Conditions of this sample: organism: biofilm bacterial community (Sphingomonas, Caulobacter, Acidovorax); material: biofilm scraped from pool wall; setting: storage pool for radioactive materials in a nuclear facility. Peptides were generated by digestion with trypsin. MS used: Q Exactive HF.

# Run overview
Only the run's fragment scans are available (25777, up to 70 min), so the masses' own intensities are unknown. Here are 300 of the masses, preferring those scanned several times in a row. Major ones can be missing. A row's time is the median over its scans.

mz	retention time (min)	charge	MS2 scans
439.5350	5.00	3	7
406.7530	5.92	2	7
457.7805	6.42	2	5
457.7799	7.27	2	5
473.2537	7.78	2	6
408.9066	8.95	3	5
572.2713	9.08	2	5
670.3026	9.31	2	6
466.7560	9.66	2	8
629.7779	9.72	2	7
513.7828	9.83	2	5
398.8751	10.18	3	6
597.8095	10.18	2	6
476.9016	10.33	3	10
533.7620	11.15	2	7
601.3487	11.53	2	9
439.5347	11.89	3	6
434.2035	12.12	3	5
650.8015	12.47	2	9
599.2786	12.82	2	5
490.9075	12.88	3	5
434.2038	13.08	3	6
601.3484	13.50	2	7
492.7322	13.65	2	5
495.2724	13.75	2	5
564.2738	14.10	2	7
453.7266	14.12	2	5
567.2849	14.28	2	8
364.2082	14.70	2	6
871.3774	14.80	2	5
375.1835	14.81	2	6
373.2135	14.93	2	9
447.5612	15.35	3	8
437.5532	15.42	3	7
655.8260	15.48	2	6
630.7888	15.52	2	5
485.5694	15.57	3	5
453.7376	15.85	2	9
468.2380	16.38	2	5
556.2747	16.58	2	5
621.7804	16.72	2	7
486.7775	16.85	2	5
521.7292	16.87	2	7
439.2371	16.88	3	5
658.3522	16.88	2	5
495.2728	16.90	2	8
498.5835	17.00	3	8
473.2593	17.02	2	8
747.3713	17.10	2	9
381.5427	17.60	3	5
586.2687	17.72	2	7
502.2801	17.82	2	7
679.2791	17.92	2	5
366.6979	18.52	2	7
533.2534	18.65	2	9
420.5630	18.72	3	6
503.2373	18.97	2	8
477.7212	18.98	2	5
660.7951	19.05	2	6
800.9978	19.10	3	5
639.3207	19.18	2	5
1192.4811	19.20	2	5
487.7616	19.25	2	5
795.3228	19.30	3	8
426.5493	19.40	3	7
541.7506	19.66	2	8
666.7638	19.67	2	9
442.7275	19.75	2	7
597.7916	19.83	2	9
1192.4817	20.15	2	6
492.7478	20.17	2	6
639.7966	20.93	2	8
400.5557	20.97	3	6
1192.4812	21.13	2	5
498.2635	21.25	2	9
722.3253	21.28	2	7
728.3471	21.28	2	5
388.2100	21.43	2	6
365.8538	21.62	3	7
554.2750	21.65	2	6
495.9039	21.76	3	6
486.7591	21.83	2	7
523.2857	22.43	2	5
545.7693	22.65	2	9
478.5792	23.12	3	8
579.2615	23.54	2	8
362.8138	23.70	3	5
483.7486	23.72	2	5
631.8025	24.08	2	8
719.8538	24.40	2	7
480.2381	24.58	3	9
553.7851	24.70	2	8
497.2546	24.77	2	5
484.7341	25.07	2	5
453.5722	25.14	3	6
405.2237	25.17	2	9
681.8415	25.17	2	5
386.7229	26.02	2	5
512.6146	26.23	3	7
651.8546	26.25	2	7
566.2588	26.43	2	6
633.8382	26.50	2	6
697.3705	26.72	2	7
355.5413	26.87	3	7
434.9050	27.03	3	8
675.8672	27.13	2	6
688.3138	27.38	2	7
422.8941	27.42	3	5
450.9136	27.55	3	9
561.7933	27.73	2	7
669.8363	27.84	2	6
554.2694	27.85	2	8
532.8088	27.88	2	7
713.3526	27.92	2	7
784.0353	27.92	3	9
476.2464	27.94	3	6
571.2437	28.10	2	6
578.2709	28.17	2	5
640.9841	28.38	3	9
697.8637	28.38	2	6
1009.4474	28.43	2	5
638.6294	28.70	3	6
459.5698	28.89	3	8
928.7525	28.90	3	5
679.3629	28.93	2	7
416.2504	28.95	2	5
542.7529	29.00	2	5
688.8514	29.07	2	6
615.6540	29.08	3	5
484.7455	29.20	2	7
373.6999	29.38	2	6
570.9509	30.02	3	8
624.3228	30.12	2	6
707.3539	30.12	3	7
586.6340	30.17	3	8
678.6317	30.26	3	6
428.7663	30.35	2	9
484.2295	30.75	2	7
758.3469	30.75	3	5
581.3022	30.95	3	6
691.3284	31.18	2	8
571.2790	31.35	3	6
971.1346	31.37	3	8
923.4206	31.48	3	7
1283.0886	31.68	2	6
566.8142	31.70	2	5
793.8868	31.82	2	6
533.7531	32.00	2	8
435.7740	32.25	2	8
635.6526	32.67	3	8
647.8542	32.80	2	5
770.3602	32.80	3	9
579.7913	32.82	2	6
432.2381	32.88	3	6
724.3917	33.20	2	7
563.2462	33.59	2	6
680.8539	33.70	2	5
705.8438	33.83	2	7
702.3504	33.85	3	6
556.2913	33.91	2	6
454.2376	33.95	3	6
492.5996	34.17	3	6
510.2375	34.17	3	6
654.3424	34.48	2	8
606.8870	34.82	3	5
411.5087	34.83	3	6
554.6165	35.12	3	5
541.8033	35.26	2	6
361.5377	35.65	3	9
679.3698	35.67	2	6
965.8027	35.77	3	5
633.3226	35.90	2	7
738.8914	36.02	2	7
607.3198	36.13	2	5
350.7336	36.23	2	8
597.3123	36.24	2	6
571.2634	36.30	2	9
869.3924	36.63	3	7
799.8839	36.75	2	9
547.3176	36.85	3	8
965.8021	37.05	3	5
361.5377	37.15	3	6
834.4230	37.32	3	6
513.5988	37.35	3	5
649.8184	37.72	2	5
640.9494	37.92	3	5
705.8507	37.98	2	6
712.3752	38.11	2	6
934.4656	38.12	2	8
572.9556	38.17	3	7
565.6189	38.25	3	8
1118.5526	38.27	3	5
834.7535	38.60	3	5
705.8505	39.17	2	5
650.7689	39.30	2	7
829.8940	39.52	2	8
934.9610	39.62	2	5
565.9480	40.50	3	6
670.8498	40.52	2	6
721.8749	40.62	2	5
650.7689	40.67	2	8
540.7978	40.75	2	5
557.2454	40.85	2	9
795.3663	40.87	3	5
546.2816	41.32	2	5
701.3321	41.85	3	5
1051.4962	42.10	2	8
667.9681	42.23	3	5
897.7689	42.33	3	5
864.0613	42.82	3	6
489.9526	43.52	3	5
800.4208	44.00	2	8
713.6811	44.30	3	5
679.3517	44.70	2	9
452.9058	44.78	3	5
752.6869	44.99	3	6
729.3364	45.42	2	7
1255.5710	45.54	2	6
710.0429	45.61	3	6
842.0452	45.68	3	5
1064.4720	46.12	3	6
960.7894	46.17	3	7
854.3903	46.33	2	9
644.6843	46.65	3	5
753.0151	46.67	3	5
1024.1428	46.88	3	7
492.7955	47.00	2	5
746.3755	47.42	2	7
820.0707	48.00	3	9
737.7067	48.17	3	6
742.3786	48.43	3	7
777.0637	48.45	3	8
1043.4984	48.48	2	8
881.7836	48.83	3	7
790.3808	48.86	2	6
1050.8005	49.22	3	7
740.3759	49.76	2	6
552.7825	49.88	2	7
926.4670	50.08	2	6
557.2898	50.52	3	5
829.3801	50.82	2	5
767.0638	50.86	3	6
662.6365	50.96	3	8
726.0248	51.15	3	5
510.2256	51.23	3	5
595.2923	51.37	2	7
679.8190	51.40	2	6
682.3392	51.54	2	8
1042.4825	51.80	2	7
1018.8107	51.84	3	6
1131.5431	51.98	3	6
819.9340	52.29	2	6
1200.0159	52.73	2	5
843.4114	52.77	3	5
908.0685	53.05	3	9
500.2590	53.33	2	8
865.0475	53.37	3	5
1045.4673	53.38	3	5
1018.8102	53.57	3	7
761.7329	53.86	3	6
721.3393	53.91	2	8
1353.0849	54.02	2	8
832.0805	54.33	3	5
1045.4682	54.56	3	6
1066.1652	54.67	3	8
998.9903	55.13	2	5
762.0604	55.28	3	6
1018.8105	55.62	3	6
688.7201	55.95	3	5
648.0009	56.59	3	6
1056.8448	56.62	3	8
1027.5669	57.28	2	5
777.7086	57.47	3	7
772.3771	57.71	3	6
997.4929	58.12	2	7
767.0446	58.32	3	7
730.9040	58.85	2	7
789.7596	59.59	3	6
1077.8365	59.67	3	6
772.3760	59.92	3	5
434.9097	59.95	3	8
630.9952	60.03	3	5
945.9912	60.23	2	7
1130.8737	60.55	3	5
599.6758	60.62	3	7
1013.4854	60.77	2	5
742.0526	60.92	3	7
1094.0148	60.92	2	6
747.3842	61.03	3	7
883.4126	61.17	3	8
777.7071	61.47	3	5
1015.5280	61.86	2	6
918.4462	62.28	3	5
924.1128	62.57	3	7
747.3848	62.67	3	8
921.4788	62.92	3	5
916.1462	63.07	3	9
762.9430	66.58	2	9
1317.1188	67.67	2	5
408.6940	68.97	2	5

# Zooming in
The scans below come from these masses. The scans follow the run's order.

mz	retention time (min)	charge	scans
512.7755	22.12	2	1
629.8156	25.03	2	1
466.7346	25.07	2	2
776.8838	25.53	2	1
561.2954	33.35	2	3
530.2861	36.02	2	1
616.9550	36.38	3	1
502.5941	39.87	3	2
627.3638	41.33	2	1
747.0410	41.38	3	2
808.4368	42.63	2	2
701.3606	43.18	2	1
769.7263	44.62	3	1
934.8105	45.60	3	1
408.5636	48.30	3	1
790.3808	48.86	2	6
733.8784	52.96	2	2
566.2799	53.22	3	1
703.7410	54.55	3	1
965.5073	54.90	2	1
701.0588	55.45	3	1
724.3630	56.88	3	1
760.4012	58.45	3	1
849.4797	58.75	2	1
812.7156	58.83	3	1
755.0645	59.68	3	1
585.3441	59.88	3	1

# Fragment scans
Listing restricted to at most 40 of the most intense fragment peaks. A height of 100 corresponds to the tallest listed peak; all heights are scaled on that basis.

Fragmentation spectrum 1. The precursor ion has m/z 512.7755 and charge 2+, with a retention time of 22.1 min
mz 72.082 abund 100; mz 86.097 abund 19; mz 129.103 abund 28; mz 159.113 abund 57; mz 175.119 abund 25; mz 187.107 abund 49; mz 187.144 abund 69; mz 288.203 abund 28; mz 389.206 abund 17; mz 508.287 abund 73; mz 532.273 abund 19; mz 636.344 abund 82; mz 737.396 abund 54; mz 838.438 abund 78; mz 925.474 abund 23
Ion assignments:
m/z 175.12: y1 +R
m/z 288.20: y2 +L
m/z 508.29: y4 +GY
m/z 636.34: y5 +Q
m/z 737.40: y6 +T
m/z 838.44: y7 +T
m/z 925.47: y8 +S
m/z 187.11: b2 +VS
m/z 389.21: b4 +TT
m/z 159.11: a2
m/z 72.08: V immonium
m/z 86.10: L/I immonium
Rank 1: VSTTQGYLR (0.99)

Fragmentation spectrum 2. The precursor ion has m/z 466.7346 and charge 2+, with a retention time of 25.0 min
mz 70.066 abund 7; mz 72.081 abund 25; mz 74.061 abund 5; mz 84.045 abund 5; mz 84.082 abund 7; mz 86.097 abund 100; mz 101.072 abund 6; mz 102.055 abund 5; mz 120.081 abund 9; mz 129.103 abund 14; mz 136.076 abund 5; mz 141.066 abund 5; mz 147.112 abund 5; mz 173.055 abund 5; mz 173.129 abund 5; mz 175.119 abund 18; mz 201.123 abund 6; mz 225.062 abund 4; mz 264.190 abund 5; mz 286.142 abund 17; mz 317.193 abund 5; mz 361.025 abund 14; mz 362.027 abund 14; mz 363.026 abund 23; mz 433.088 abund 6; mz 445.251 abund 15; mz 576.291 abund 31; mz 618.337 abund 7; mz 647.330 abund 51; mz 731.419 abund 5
Ion assignments:
m/z 175.12: y1 +R
m/z 317.19: y3 +AA
m/z 445.25: y4 +Q
m/z 576.29: y5 +M
m/z 647.33: y6 +A
m/z 173.06: b2 +DG
m/z 286.14: b3 +L
m/z 84.05: Q-NH3 immonium
m/z 86.10: L/I immonium
m/z 101.07: Q immonium
Rank 1: DGLAMQAAR (0.99)

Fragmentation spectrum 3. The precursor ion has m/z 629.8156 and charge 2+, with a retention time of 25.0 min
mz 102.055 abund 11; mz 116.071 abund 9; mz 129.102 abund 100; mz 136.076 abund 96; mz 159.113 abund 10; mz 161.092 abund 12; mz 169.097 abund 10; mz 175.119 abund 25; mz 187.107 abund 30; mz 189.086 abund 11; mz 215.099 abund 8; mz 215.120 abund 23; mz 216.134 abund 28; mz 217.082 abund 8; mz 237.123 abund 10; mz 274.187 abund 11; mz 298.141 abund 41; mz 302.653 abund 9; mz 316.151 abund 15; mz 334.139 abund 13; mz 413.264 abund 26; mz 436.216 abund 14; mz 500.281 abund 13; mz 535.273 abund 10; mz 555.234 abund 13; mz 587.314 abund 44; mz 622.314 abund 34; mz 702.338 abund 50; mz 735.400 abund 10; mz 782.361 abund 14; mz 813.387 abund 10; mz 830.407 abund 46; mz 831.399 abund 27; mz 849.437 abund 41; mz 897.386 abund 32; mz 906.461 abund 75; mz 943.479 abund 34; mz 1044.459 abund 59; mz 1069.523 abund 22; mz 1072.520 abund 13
Ion assignments:
m/z 175.12: y1 +R
m/z 274.19: y2 +V
m/z 500.28: y4 +PE
m/z 587.31: y5 +S
m/z 702.34: y6 +D
m/z 830.41: y7 +Q
m/z 943.48: y8 +L
m/z 1072.52: y9 +E
m/z 187.11: b2 +VS
m/z 316.15: b3 +E
m/z 169.10: b2-H2O
m/z 298.14: b3-H2O
m/z 159.11: a2
m/z 102.06: E immonium
Rank 1: VSELQDSPEVR (0.99)

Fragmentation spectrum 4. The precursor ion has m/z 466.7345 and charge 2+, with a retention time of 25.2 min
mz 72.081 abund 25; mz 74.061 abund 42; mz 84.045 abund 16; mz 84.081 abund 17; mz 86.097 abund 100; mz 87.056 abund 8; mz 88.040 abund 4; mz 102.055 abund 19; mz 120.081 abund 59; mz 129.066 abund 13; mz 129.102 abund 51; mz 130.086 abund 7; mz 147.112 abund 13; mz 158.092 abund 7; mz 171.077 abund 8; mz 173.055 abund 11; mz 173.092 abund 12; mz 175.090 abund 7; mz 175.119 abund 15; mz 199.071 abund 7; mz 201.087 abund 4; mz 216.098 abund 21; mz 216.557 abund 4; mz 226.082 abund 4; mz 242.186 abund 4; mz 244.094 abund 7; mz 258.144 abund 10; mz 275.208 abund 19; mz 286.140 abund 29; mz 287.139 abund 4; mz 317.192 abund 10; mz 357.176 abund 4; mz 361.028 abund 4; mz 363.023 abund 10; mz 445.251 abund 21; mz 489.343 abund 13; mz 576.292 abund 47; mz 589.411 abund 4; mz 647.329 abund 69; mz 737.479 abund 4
Same precursor as scan 2 and at about the same time. Recurring here: scan 2's b2, b3, y1, y3, y4, y5 and y6.
Ion assignments:
m/z 175.12: y1 +R
m/z 317.19: y3 +AA
m/z 445.25: y4 +Q
m/z 576.29: y5 +M
m/z 647.33: y6 +A
m/z 173.06: b2 +DG
m/z 286.14: b3 +L
m/z 357.18: b4 +A
m/z 158.09: y1-NH3
m/z 88.04: a1
m/z 258.14: a3
m/z 84.05: Q-NH3 immonium
m/z 86.10: L/I immonium
Rank 1: DGLAMQAAR (0.99)

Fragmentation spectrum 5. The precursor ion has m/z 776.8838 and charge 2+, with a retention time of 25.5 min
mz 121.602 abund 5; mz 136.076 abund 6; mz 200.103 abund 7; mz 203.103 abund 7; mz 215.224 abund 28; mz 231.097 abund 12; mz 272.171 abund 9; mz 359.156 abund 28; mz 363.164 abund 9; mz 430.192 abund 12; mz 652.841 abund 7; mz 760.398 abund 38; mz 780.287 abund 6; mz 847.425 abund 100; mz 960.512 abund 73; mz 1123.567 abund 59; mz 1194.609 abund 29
Ion assignments:
m/z 272.17: y2 +PR
m/z 760.40: y8
m/z 847.43: y9 +S
m/z 960.51: y10 +I
m/z 1123.57: y11 +Y
m/z 1194.61: y12 +A
m/z 231.10: b2 +TE
m/z 359.16: b3 +Q
m/z 430.19: b4 +A
m/z 203.10: a2
m/z 200.10: internal QA
m/z 363.16: internal QAY
m/z 136.08: Y immonium
Rank 1: TEQAYISGSTATAPR (0.99)

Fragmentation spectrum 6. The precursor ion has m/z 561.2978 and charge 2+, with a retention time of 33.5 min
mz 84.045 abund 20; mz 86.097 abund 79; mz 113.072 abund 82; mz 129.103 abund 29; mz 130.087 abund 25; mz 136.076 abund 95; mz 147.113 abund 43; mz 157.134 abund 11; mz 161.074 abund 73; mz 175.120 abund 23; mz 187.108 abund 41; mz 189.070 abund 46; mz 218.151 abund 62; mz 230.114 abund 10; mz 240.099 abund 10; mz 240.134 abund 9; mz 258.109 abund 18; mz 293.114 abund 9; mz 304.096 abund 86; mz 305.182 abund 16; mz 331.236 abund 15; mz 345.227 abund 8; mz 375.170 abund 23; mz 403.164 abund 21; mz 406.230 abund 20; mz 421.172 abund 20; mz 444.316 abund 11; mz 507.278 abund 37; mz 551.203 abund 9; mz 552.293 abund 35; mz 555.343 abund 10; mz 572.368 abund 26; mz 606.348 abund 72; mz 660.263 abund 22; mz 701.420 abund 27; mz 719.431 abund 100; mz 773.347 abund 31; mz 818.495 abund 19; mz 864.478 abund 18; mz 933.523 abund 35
Ion assignments:
m/z 147.11: y1 +K
m/z 218.15: y2 +A
m/z 305.18: y3 +S
m/z 406.23: y4 +T
m/z 507.28: y5 +T
m/z 606.35: y6 +V
m/z 719.43: y7 +I
m/z 818.50: y8 +V
m/z 933.52: y9 +D
m/z 189.07: b2 +GM
m/z 304.10: b3 +D
m/z 403.16: b4 +V
m/z 129.10: y1-H2O
m/z 130.09: y1-NH3
m/z 701.42: y7-H2O
m/z 161.07: a2
m/z 375.17: a4
m/z 552.29: precursor-H2O^2
m/z 86.10: L/I immonium
Rank 1: GMDVIVTTSAK (0.99)

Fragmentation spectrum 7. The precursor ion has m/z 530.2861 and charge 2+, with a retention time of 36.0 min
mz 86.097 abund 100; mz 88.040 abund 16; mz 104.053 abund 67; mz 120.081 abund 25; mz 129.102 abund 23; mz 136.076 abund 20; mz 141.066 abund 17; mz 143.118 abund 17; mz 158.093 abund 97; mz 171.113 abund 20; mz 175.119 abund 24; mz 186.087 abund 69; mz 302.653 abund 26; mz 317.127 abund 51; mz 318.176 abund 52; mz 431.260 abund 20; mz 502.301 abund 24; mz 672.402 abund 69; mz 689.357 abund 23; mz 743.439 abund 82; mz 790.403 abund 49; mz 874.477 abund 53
Ion assignments:
m/z 318.18: y4
m/z 431.26: y5 +L
m/z 502.30: y6 +A
m/z 672.40: y8 +GL
m/z 743.44: y9 +A
m/z 874.48: y10 +M
m/z 186.09: b2 +NA
m/z 317.13: b3 +M
m/z 129.10: y1-H2O
m/z 158.09: a2
m/z 143.12: internal GL-CO
m/z 171.11: internal GL
m/z 86.10: L/I immonium
m/z 104.05: M immonium
Rank 1: NAMAGLALGGGK (0.95)

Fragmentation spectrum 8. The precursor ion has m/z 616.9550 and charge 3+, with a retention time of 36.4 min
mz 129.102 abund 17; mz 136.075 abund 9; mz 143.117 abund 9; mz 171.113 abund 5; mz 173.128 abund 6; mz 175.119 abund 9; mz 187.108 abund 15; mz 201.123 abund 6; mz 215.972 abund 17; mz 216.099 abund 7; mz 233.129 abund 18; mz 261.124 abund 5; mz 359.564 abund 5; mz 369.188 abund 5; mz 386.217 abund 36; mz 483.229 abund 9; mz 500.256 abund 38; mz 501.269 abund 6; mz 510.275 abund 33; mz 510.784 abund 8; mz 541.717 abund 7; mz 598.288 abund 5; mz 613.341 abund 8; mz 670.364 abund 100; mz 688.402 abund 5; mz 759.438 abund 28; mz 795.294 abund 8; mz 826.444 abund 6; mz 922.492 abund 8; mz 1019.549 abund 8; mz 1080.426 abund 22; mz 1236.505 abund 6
Ion assignments:
m/z 175.12: y1 +R
m/z 386.22: y3 +PN
m/z 500.26: y4 +N
m/z 613.34: y5 +I
m/z 670.36: y6 +G
m/z 826.44: y8 +GV
m/z 795.29: b6
m/z 1080.43: b9 +LDG
m/z 1236.51: b11 +VG
m/z 369.19: y3-NH3
m/z 483.23: y4-NH3
m/z 143.12: internal GI-CO
m/z 171.11: internal GI
m/z 136.08: Y immonium
Rank 1: YSHYDELDGVGINPNR (0.99)

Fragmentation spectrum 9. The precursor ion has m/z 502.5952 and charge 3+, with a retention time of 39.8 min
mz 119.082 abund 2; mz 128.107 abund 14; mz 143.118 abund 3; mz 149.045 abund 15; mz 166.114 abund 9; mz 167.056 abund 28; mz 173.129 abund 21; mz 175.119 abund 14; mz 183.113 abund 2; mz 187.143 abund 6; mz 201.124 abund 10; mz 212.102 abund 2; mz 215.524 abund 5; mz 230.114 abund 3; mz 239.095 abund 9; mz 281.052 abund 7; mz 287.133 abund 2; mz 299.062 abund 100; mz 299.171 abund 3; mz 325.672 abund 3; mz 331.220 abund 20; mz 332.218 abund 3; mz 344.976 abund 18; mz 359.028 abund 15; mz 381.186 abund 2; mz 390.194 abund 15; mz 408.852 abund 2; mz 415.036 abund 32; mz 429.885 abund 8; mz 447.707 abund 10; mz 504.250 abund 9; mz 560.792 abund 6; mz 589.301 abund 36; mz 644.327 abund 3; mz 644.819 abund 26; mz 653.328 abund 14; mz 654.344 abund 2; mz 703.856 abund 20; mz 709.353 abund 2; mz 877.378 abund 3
Ion assignments:
m/z 175.12: y1 +R
m/z 331.22: y2 +R
m/z 166.11: y2^2
m/z 325.67: y5^2 +FGD
m/z 390.19: y6^2 +E
m/z 447.71: y7^2 +D
m/z 504.25: y8^2 +L
m/z 560.79: y9^2 +L
m/z 589.30: y10^2 +G
m/z 653.33: y11^2 +Q
m/z 703.86: y12^2 +T
m/z 201.12: b2 +VT
m/z 381.19: y6-H2O^2
m/z 877.38: y7-NH3
m/z 644.33: y11-H2O^2
m/z 644.82: y11-NH3^2
m/z 183.11: b2-H2O
m/z 173.13: a2
m/z 212.10: internal TQ-H2O
m/z 230.11: internal TQ
m/z 287.13: internal TQG
m/z 299.17: internal QGL
Rank 1: VTQGLLDEFGDRR (0.99)

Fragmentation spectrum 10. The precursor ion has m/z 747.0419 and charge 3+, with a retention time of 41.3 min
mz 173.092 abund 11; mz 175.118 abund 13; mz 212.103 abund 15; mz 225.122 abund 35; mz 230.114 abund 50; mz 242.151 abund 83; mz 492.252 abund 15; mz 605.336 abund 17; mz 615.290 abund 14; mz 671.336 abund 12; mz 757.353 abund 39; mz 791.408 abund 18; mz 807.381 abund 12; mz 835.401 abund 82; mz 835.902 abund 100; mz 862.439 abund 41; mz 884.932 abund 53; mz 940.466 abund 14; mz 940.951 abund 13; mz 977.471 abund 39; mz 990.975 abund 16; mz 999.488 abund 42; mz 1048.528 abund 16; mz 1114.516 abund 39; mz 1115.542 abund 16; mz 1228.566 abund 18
Ion assignments:
m/z 175.12: y1 +R
m/z 492.25: y4 +GYP
m/z 605.34: y5 +I
m/z 791.41: y7 +GE
m/z 862.44: y8 +A
m/z 977.47: y9 +D
m/z 1114.52: y10 +H
m/z 1228.57: y11 +N
m/z 671.34: y12^2 +I
m/z 757.35: y14^2 +GD
m/z 835.40: y16^2 +GV
m/z 884.93: y17^2 +V
m/z 999.49: y19^2 +TQ
m/z 242.15: b2 +LQ
m/z 940.47: y18-NH3^2
m/z 990.98: y19-NH3^2
m/z 225.12: b2-NH3
m/z 212.10: internal QT-H2O
m/z 230.11: internal QT
m/z 835.90: y16^2 iso1
Rank 1: LQTQVGVGDINHDAGEIGYPR (0.99)

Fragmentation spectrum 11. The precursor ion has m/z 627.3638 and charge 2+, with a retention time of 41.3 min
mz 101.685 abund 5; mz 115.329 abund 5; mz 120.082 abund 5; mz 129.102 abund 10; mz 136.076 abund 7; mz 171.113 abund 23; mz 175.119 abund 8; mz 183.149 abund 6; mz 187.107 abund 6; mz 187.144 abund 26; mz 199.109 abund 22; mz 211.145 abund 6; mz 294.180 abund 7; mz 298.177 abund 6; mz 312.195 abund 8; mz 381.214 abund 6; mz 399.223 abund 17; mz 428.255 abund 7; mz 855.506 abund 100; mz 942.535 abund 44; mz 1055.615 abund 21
Ion assignments:
m/z 175.12: y1 +R
m/z 855.51: y9
m/z 428.26: y9^2
m/z 942.54: y10 +S
m/z 1055.62: y11 +L
m/z 199.11: b2 +TP
m/z 312.20: b3 +L
m/z 399.22: b4 +S
m/z 294.18: b3-H2O
m/z 381.21: b4-H2O
m/z 171.11: a2
m/z 183.15: internal PL-CO
m/z 211.15: internal PL
m/z 298.18: internal PLS
Rank 1: TPLSPTGGVVGLR (0.90)

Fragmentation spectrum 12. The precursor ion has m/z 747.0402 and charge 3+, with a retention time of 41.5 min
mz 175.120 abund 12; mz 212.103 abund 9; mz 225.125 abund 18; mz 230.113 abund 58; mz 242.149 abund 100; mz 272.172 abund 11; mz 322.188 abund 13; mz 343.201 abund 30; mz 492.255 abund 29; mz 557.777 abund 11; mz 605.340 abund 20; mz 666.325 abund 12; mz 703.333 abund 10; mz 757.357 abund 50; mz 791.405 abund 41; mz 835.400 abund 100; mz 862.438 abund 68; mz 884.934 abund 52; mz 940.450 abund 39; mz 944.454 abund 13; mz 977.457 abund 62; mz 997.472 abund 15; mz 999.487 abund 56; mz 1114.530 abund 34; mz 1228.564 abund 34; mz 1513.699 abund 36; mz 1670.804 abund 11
Same precursor as scan 10 and at about the same time. The peaks in common include scan 10's y8, y9, y10, y11, y14^2, y16^2, y17^2 and y19^2.
Ion assignments:
m/z 175.12: y1 +R
m/z 272.17: y2 +P
m/z 492.26: y4 +GY
m/z 605.34: y5 +I
m/z 791.41: y7 +GE
m/z 862.44: y8 +A
m/z 977.46: y9 +D
m/z 1114.53: y10 +H
m/z 557.78: y10^2
m/z 1228.56: y11 +N
m/z 1513.70: y14 +GDI
m/z 757.36: y14^2
m/z 835.40: y16^2 +GV
m/z 884.93: y17^2 +V
m/z 999.49: y19^2 +TQ
m/z 242.15: b2 +LQ
m/z 343.20: b3 +T
m/z 940.45: y18-NH3^2
m/z 225.13: b2-NH3
m/z 212.10: internal QT-H2O
m/z 230.11: internal QT
Rank 1: LQTQVGVGDINHDAGEIGYPR (0.99)

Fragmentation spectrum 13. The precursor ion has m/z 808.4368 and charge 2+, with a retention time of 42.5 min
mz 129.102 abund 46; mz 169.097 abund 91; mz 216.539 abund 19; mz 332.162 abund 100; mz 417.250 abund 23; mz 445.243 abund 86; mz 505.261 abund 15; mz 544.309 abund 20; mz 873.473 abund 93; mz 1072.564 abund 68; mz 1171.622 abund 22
Ion assignments:
m/z 505.26: y5
m/z 873.47: y9
m/z 1072.56: y11 +AQ
m/z 1171.62: y12 +V
m/z 169.10: b2 +PA
m/z 332.16: b3 +Y
m/z 445.24: b4 +L
m/z 544.31: b5 +V
m/z 129.10: y1-H2O
m/z 417.25: a4
Rank 1: PAYLVAQPSAITGEAK (0.90)

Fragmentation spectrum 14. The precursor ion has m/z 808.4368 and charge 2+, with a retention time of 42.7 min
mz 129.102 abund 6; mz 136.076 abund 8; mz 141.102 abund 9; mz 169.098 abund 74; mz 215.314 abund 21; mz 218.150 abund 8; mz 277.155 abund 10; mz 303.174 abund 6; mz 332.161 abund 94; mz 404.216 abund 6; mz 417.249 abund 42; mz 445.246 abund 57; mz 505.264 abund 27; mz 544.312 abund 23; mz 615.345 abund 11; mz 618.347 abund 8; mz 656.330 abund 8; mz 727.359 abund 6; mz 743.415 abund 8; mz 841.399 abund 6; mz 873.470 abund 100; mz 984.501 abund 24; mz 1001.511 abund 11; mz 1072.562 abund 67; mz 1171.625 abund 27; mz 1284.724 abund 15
The same precursor as scan 13 and at about the same time. Recurring here: that scan's b2, b3, b4, b5, y5, y9, y11 and y12.
Ion assignments:
m/z 218.15: y2 +AK
m/z 404.22: y4 +GE
m/z 505.26: y5 +T
m/z 618.35: y6 +I
m/z 873.47: y9 +PSA
m/z 1001.51: y10 +Q
m/z 1072.56: y11 +A
m/z 1171.63: y12 +V
m/z 1284.72: y13 +L
m/z 169.10: b2 +PA
m/z 332.16: b3 +Y
m/z 445.25: b4 +L
m/z 544.31: b5 +V
m/z 615.35: b6 +A
m/z 743.42: b7 +Q
m/z 129.10: y1-H2O
m/z 984.50: y10-NH3
m/z 141.10: a2
m/z 417.25: a4
m/z 277.16: internal YL
m/z 136.08: Y immonium
Rank 1: PAYLVAQPSAITGEAK (0.99)

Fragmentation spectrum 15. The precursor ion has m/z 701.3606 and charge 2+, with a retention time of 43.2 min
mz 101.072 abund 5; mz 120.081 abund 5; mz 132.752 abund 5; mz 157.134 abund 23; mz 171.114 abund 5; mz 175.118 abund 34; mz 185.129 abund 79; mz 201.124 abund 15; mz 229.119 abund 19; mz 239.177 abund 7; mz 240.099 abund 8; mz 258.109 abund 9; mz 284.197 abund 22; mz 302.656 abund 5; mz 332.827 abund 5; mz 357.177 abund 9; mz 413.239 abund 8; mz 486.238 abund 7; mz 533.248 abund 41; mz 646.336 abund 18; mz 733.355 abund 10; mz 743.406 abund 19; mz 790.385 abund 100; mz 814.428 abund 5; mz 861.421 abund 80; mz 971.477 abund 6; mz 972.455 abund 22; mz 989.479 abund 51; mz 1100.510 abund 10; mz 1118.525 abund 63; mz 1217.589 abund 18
Ion assignments:
m/z 175.12: y1 +R
m/z 533.25: y4 +GWD
m/z 646.34: y5 +I
m/z 733.36: y6 +S
m/z 790.39: y7 +G
m/z 861.42: y8 +A
m/z 989.48: y9 +Q
m/z 1118.53: y10 +E
m/z 1217.59: y11 +V
m/z 185.13: b2 +LA
m/z 284.20: b3 +V
m/z 413.24: b4 +E
m/z 971.48: y9-H2O
m/z 972.46: y9-NH3
m/z 486.24: y9-H2O^2
m/z 1100.51: y10-H2O
m/z 157.13: a2
m/z 171.11: internal AV
m/z 201.12: internal SI
m/z 229.12: internal VE
m/z 240.10: internal EQ-H2O
m/z 258.11: internal EQ
m/z 357.18: internal VEQ
m/z 101.07: Q immonium
Rank 1: LAVEQAGSIGWDR (0.99)

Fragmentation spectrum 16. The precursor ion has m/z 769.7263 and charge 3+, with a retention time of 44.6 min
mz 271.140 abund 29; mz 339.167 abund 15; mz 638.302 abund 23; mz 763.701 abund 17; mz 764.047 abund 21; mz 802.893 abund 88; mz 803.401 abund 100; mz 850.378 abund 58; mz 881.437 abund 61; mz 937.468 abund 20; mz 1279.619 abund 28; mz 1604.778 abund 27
Ion assignments:
m/z 638.30: y4
m/z 850.38: y6 +PD
m/z 1279.62: y10
m/z 1604.78: y13 +PVE
m/z 802.89: y13^2
m/z 937.47: y16^2 +IGV
m/z 271.14: b3 +QAA
m/z 764.05: precursor-NH3^3
m/z 803.40: y13^2 iso1
Rank 1: QAAYIGVPVEGPFKPDHYRY (0.90)

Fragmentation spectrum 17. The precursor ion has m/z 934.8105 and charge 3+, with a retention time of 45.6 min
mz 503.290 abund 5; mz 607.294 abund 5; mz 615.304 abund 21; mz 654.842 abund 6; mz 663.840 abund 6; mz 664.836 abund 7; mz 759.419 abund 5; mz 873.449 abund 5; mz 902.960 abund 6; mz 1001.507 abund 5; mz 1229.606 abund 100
Ion assignments:
m/z 503.29: y4
m/z 873.45: y8
m/z 1001.51: y9 +Q
m/z 1229.61: y11 +PM
m/z 615.30: y11^2
m/z 664.84: y12^2 +V
m/z 663.84: b13^2
m/z 654.84: b13-H2O^2
Rank 1: IANNPAKPSFANTFVPMQNAGQTLNR selected as M+1 (0.85)

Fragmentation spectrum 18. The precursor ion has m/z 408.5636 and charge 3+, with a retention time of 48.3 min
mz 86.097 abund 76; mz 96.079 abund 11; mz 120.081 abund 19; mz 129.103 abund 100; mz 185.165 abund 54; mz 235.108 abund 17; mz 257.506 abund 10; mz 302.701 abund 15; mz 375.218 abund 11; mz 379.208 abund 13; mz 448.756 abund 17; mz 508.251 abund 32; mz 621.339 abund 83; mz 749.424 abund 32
Ion assignments:
m/z 379.21: y3 +FGR
m/z 508.25: y4 +E
m/z 621.34: y5 +L
m/z 749.42: y6 +K
m/z 375.22: y6^2
m/z 448.76: y7^2 +F
m/z 185.17: a2
m/z 86.10: L/I immonium
m/z 120.08: F immonium
Rank 1: LVDFKLEFGR (0.99)

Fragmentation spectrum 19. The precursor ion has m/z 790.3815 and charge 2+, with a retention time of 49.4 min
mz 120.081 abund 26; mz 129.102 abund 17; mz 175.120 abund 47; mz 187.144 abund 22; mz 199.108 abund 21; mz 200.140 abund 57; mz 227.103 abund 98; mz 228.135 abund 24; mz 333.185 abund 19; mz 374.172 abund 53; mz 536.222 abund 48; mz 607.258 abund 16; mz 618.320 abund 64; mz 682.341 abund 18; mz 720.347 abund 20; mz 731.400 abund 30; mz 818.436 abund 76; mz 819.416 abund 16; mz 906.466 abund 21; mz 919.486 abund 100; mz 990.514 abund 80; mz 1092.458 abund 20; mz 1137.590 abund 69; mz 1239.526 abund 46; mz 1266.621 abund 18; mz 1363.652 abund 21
Ion assignments:
m/z 175.12: y1 +R
m/z 333.19: y3 +TG
m/z 618.32: y6 +GLD
m/z 731.40: y7 +L
m/z 818.44: y8 +S
m/z 919.49: y9 +T
m/z 990.51: y10 +A
m/z 1137.59: y11 +F
m/z 1266.62: y12 +E
m/z 682.34: y13^2 +P
m/z 199.11: internal PE-CO
m/z 227.10: internal PE
m/z 374.17: internal PEF
m/z 120.08: F immonium
Rank 1: ESPEFATSLGLDTGR (0.99)

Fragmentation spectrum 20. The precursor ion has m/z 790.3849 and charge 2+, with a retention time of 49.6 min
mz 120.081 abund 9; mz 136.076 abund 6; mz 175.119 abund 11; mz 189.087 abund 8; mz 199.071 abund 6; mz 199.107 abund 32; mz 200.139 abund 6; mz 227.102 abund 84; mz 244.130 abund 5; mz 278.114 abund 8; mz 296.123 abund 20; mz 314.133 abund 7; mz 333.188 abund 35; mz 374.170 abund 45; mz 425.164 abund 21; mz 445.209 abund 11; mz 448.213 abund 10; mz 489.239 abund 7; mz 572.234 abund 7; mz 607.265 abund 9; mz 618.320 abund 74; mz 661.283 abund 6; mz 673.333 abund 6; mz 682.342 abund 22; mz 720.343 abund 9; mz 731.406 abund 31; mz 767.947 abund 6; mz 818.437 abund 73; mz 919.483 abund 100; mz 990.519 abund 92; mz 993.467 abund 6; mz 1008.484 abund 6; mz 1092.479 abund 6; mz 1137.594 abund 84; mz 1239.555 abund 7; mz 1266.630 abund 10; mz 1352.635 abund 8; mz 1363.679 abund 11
The same precursor as scan 19 and at about the same time. Recurring here: scan 19's y6, y7, y8, y9, y10, y11, y12 and y13^2.
Ion assignments:
m/z 175.12: y1 +R
m/z 333.19: y3 +TG
m/z 448.21: y4 +D
m/z 618.32: y6 +GL
m/z 731.41: y7 +L
m/z 818.44: y8 +S
m/z 919.48: y9 +T
m/z 990.52: y10 +A
m/z 1137.59: y11 +F
m/z 1266.63: y12 +E
m/z 1363.68: y13 +P
m/z 682.34: y13^2
m/z 314.13: b3 +ESP
m/z 661.28: b6 +EFA
m/z 673.33: y13-H2O^2
m/z 199.07: b2-H2O
m/z 296.12: b3-H2O
m/z 425.16: b4-H2O
m/z 572.23: b5-H2O
m/z 189.09: a2
m/z 199.11: internal PE-CO
m/z 227.10: internal PE
m/z 374.17: internal PEF
m/z 445.21: internal PEFA
m/z 120.08: F immonium
Rank 1: ESPEFATSLGLDTGR (0.99)

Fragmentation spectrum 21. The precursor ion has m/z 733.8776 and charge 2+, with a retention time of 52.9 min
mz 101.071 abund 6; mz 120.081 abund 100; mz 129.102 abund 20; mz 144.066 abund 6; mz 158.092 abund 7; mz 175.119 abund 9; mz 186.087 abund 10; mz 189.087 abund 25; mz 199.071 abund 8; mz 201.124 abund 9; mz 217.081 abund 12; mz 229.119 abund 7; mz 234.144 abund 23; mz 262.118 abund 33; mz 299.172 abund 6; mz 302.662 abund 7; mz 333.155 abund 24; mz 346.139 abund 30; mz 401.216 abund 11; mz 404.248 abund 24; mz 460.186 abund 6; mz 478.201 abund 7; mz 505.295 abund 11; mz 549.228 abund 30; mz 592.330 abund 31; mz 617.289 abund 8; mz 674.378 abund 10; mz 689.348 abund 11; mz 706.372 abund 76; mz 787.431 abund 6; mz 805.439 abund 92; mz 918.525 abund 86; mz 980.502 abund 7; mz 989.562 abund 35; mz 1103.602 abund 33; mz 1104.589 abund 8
Ion assignments:
m/z 234.14: y2 +SK
m/z 404.25: y4 +GL
m/z 505.30: y5 +T
m/z 592.33: y6 +S
m/z 706.37: y7 +N
m/z 805.44: y8 +V
m/z 918.53: y9 +L
m/z 989.56: y10 +A
m/z 1103.60: y11 +N
m/z 217.08: b2 +DT
m/z 549.23: b5 +FNA
m/z 129.10: y1-H2O
m/z 689.35: y7-NH3
m/z 787.43: y8-H2O
m/z 199.07: b2-H2O
m/z 346.14: b3-H2O
m/z 460.19: b4-H2O
m/z 189.09: a2
m/z 158.09: internal NA-CO
m/z 186.09: internal NA
m/z 201.12: internal LS
m/z 262.12: internal FN
m/z 299.17: internal NAL
m/z 333.16: internal FNA
m/z 120.08: F immonium
Rank 1: DTFNALVNSTGLSK (0.99)

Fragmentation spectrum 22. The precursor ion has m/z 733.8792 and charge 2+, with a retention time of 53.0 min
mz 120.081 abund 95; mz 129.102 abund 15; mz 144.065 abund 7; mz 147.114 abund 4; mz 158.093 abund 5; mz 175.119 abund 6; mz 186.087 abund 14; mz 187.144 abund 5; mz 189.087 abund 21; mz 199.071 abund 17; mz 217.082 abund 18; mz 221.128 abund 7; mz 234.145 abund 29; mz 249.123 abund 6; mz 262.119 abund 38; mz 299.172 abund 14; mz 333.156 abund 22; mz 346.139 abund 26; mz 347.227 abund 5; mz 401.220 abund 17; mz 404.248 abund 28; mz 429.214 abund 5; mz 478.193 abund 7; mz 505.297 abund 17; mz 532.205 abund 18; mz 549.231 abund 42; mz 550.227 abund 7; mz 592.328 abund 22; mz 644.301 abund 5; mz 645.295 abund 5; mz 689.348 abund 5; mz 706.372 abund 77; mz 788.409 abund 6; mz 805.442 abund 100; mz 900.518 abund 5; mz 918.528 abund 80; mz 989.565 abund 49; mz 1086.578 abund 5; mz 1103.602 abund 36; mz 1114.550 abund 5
The same precursor as scan 21 and at about the same time. The peaks in common include scan 21's y4, y5, y6, y7, y8, y9, y10 and y11.
Ion assignments:
m/z 147.11: y1 +K
m/z 234.15: y2 +S
m/z 347.23: y3 +L
m/z 404.25: y4 +G
m/z 505.30: y5 +T
m/z 592.33: y6 +S
m/z 706.37: y7 +N
m/z 805.44: y8 +V
m/z 918.53: y9 +L
m/z 989.57: y10 +A
m/z 1103.60: y11 +N
m/z 217.08: b2 +DT
m/z 478.19: b4 +FN
m/z 549.23: b5 +A
m/z 129.10: y1-H2O
m/z 689.35: y7-NH3
m/z 788.41: y8-NH3
m/z 900.52: y9-H2O
m/z 1086.58: y11-NH3
m/z 199.07: b2-H2O
m/z 346.14: b3-H2O
m/z 532.21: b5-NH3
m/z 644.30: b6-H2O
m/z 645.30: b6-NH3
m/z 189.09: a2
m/z 158.09: internal NA-CO
m/z 186.09: internal NA
m/z 221.13: internal TF-CO
m/z 249.12: internal TF
m/z 262.12: internal FN
m/z 299.17: internal NAL
m/z 333.16: internal FNA
m/z 120.08: F immonium
Rank 1: DTFNALVNSTGLSK (0.99)

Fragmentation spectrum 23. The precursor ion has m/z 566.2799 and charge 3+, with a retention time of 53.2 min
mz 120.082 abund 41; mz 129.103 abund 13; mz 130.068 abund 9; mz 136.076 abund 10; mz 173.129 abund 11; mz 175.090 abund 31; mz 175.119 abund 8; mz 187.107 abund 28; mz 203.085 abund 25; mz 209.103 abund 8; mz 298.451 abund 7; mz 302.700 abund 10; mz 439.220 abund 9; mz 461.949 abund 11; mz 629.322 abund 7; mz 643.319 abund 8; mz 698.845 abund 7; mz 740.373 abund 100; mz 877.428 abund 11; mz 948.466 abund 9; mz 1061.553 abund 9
Ion assignments: no assignments
Rank 1: not identified
A peptide near this m/z would explain some peaks: MAVGFMLAHPYGFTR (3+), giving y1 175.12, b2 203.09, y5 643.32, y6 740.37, y7 877.43, y8 948.47, y9 1061.55

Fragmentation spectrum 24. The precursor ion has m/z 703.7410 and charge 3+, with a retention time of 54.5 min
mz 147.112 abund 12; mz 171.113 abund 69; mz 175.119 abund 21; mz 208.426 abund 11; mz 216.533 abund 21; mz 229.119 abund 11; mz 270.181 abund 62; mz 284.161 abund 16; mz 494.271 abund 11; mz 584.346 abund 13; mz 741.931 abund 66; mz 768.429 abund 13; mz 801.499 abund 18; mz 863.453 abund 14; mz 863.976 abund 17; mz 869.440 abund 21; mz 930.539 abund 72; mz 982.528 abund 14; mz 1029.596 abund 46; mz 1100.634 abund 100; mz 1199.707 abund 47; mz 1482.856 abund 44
Ion assignments:
m/z 175.12: y1 +R
m/z 801.50: y7
m/z 930.54: y8 +E
m/z 1029.60: y9 +V
m/z 1100.63: y10 +A
m/z 1199.71: y11 +V
m/z 1482.86: y14 +PSV
m/z 741.93: y14^2
m/z 171.11: b2 +GI
m/z 270.18: b3 +V
m/z 229.12: internal VE
m/z 284.16: internal PSV
Rank 1: GIVLNEPSVVAVETINGIKR selected as M+1 (0.80); GIVLN[Deamidated]EPSVVAVETINGIKR (0.05)

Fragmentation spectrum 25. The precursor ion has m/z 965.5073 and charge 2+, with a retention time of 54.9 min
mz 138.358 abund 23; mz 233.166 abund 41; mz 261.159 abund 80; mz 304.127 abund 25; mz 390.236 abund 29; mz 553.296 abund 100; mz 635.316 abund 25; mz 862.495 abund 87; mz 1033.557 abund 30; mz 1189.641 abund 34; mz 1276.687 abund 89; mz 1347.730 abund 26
Ion assignments:
m/z 390.24: y4
m/z 553.30: y5 +Y
m/z 862.50: y8 +PIV
m/z 1033.56: y10 +GN
m/z 1189.64: y12 +GV
m/z 1276.69: y13 +S
m/z 1347.73: y14 +A
m/z 261.16: b2 +IF
m/z 635.32: b6-H2O
m/z 233.17: a2
Rank 1: IFYSAASGVGNPIVYVGSK selected as M+1 (0.90)

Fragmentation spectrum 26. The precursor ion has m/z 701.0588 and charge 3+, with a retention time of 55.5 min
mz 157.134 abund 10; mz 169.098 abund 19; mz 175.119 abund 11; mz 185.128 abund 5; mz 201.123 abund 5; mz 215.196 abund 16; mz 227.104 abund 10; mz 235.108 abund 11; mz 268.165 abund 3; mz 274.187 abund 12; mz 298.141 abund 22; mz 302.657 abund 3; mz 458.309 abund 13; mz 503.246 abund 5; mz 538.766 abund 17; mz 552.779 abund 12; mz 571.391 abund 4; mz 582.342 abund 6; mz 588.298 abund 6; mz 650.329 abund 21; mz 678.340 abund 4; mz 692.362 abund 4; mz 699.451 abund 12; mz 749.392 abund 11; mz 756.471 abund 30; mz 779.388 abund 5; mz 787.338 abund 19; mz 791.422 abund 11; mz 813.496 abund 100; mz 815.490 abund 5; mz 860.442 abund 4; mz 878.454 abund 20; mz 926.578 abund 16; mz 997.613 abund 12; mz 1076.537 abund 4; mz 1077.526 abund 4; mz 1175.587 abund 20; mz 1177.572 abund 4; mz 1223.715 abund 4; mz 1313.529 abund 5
Ion assignments:
m/z 175.12: y1 +R
m/z 458.31: y4 +GLI
m/z 571.39: y5 +I
m/z 699.45: y7 +GA
m/z 756.47: y8 +G
m/z 813.50: y9 +G
m/z 926.58: y10 +I
m/z 997.61: y11 +A
m/z 1223.72: y13 +PE
m/z 582.34: y18^3
m/z 678.34: b6
m/z 791.42: b7 +L
m/z 878.45: b8 +S
m/z 552.78: b10^2 +PE
m/z 1175.59: b11 +A
m/z 588.30: b11^2
m/z 860.44: b8-H2O
m/z 157.13: internal AI-CO
m/z 185.13: internal AI
m/z 201.12: internal LS
m/z 227.10: internal PE
m/z 298.14: internal PEA
Rank 1: VPC[Carbamidomethyl]AIHLSPEAIGGGAIGLIR (0.99)

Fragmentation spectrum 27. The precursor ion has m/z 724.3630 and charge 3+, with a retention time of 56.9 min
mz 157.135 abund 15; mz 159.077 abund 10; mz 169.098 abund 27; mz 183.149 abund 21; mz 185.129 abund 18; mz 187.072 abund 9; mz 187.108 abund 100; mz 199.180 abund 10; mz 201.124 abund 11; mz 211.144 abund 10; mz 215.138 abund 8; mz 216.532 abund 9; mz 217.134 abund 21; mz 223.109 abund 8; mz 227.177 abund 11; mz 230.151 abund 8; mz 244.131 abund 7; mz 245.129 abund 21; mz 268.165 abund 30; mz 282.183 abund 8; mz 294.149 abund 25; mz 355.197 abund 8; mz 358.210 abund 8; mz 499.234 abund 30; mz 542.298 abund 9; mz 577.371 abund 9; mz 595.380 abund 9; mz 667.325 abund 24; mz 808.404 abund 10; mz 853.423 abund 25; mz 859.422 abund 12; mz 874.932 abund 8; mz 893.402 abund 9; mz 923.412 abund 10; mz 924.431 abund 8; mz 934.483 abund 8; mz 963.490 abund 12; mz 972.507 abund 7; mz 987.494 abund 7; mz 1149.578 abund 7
Ion assignments:
m/z 294.15: y2 +M[Oxidation]K
m/z 923.41: y8
m/z 1149.58: y10 +LI
m/z 963.49: y17^2
m/z 245.13: b2 +FP
m/z 358.21: b3 +L
m/z 893.40: b8
m/z 230.15: y2-CH4SO
m/z 217.13: a2
Rank 1: FPLADAYDKLIDSQIADM[Oxidation]K selected as M+1 (0.85)

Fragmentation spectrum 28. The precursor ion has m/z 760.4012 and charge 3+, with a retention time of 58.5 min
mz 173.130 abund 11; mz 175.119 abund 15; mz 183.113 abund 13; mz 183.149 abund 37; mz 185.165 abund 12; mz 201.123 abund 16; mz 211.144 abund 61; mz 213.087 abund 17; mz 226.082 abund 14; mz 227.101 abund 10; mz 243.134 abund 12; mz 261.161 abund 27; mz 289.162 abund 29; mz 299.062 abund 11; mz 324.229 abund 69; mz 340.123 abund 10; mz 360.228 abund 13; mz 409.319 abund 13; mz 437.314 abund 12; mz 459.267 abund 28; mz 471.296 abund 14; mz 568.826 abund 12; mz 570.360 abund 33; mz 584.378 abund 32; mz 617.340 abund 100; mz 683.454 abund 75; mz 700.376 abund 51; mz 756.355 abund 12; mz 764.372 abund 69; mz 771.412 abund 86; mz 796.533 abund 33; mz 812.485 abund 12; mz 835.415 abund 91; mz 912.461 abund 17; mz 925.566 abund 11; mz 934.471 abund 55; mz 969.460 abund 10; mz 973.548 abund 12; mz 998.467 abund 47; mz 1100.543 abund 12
Ion assignments:
m/z 175.12: y1 +R
m/z 289.16: y2 +N
m/z 459.27: y4 +AV
m/z 617.34: y6 +GT
m/z 764.37: y7 +M[Oxidation]
m/z 835.42: y8 +A
m/z 998.47: y9 +Y
m/z 211.14: b2 +LP
m/z 324.23: b3 +I
m/z 437.31: b4 +I
m/z 584.38: b5 +F
m/z 683.45: b6 +V
m/z 796.53: b7 +I
m/z 925.57: b8 +E
m/z 700.38: y7-CH4SO
m/z 771.41: y8-CH4SO
m/z 934.47: y9-CH4SO
m/z 183.15: a2
m/z 409.32: a4
m/z 243.13: internal IE
m/z 261.16: internal IF
m/z 360.23: internal IFV
m/z 471.30: internal PIIF
Rank 1: LPIIFVIENNQYAM[Oxidation]GTAVNR (0.99)

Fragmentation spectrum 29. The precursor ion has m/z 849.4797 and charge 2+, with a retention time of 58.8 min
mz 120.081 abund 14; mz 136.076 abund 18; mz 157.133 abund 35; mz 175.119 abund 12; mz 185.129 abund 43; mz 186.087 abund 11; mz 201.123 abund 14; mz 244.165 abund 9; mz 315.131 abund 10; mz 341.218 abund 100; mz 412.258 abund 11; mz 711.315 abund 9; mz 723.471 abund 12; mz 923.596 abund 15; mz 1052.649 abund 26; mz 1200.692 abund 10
Ion assignments:
m/z 244.17: y2 +PK
m/z 341.22: y3 +P
m/z 412.26: y4 +A
m/z 723.47: y7 +IVV
m/z 923.60: y9 +SL
m/z 1052.65: y10 +E
m/z 185.13: b2 +AL
m/z 157.13: a2
m/z 186.09: internal AN
m/z 201.12: internal SL
m/z 315.13: internal ANE
m/z 120.08: F immonium
Rank 1: ALANEFESLIVVAPPK (0.90)

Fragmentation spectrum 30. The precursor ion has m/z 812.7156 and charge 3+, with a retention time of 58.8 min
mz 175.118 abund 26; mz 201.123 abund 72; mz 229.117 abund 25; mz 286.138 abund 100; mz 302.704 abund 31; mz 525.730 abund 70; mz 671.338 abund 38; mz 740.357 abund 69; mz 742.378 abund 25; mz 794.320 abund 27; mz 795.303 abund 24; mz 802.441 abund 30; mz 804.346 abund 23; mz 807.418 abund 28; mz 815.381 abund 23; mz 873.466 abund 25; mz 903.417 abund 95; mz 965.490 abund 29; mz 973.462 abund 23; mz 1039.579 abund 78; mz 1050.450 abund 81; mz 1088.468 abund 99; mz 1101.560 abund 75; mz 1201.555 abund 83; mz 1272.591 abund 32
Ion assignments:
m/z 671.34: y5
m/z 742.38: y6 +A
m/z 1088.47: y9 +DC[Carbamidomethyl]A
m/z 1201.56: y10 +L
m/z 1272.59: y11 +A
m/z 804.35: b8
m/z 903.42: b9 +V
m/z 1050.45: b10 +M[Oxidation]
m/z 525.73: b10^2
m/z 201.12: internal LD-CO
m/z 229.12: internal LD
Rank 1: AGYKPGDDVM[Oxidation]IALDC[Carbamidomethyl]AATEFFK selected as M+1 (0.90)

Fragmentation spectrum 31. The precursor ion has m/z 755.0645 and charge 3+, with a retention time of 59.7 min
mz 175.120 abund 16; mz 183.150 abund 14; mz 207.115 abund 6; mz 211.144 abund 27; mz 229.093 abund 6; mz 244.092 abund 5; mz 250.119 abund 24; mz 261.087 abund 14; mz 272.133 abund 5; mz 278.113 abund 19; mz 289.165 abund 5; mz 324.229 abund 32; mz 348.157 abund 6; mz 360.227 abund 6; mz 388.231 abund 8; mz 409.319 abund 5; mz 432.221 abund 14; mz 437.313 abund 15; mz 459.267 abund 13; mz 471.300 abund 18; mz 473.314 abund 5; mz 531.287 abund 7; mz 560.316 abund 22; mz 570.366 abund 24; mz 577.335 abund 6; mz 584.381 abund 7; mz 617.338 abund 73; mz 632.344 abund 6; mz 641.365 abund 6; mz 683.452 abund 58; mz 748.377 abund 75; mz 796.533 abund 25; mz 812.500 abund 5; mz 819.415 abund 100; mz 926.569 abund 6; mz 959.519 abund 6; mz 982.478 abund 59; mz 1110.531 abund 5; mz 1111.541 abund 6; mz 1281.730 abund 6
Compared with scan 28, this peptide measures about 16.01 Da lighter. Recurring here: scan 28's b4, b5, b6, b7, y1, y2, y4 and y6. Moved by the same mass: scan 28's y7 to 748.38, y8 to 819.42, y9 to 982.48.
Ion assignments:
m/z 175.12: y1 +R
m/z 289.17: y2 +N
m/z 388.23: y3 +V
m/z 459.27: y4 +A
m/z 560.32: y5 +T
m/z 617.34: y6 +G
m/z 748.38: y7 +M
m/z 819.42: y8 +A
m/z 982.48: y9 +Y
m/z 1110.53: y10 +Q
m/z 211.14: b2 +LP
m/z 324.23: b3 +I
m/z 437.31: b4 +I
m/z 584.38: b5 +F
m/z 683.45: b6 +V
m/z 796.53: b7 +I
m/z 1281.73: b11
m/z 272.13: y2-NH3
m/z 183.15: a2
m/z 409.32: a4
m/z 229.09: internal NN
m/z 244.09: internal EN
m/z 360.23: internal IFV
m/z 471.30: internal PIIF
m/z 473.31: internal IIFV
m/z 570.37: internal PIIFV
m/z 1111.54: y10 iso1
Rank 1: LPIIFVIENNQYAMGTAVNR (0.90)

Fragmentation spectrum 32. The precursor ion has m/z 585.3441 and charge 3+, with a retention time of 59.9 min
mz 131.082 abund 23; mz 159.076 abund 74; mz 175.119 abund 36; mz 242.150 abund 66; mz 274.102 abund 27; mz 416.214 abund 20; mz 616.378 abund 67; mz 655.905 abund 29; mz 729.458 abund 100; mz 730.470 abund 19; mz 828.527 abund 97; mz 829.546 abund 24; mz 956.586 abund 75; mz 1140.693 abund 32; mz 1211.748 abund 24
Ion assignments:
m/z 175.12: y1 +R
m/z 616.38: y5
m/z 729.46: y6 +L
m/z 828.53: y7 +V
m/z 956.59: y8 +Q
m/z 1140.69: y10 +AL
m/z 1211.75: y11 +A
m/z 655.91: y12^2 +V
m/z 159.08: b2 +TG
m/z 274.10: b3 +D
m/z 131.08: a2
m/z 242.15: internal LQ
Rank 1: TGDGLVAALQVLAELKR (0.99)

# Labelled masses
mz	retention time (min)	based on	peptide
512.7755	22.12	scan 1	VSTTQGYLR
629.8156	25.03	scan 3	VSELQDSPEVR
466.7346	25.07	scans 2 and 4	DGLAMQAAR
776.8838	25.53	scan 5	TEQAYISGSTATAPR
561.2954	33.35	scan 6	GMDVIVTTSAK
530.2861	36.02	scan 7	NAMAGLALGGGK
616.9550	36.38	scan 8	YSHYDELDGVGINPNR
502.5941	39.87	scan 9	VTQGLLDEFGDRR
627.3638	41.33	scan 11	TPLSPTGGVVGLR
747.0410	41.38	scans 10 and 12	LQTQVGVGDINHDAGEIGYPR
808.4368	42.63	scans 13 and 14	PAYLVAQPSAITGEAK
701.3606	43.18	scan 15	LAVEQAGSIGWDR
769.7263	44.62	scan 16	QAAYIGVPVEGPFKPDHYRY
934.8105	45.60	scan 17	IANNPAKPSFANTFVPMQNAGQTLNR selected as M+1
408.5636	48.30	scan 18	LVDFKLEFGR
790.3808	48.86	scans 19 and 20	ESPEFATSLGLDTGR
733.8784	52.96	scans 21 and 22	DTFNALVNSTGLSK
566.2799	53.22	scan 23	unassigned
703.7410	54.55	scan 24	GIVLNEPSVVAVETINGIKR selected as M+1 (uncertain)
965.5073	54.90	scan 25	IFYSAASGVGNPIVYVGSK selected as M+1
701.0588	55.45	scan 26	VPC[Carbamidomethyl]AIHLSPEAIGGGAIGLIR
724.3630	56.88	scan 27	FPLADAYDKLIDSQIADM[Oxidation]K selected as M+1
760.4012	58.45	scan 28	LPIIFVIENNQYAM[Oxidation]GTAVNR
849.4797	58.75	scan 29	ALANEFESLIVVAPPK
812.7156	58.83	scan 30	AGYKPGDDVM[Oxidation]IALDC[Carbamidomethyl]AATEFFK selected as M+1
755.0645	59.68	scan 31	LPIIFVIENNQYAMGTAVNR
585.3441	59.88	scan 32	TGDGLVAALQVLAELKR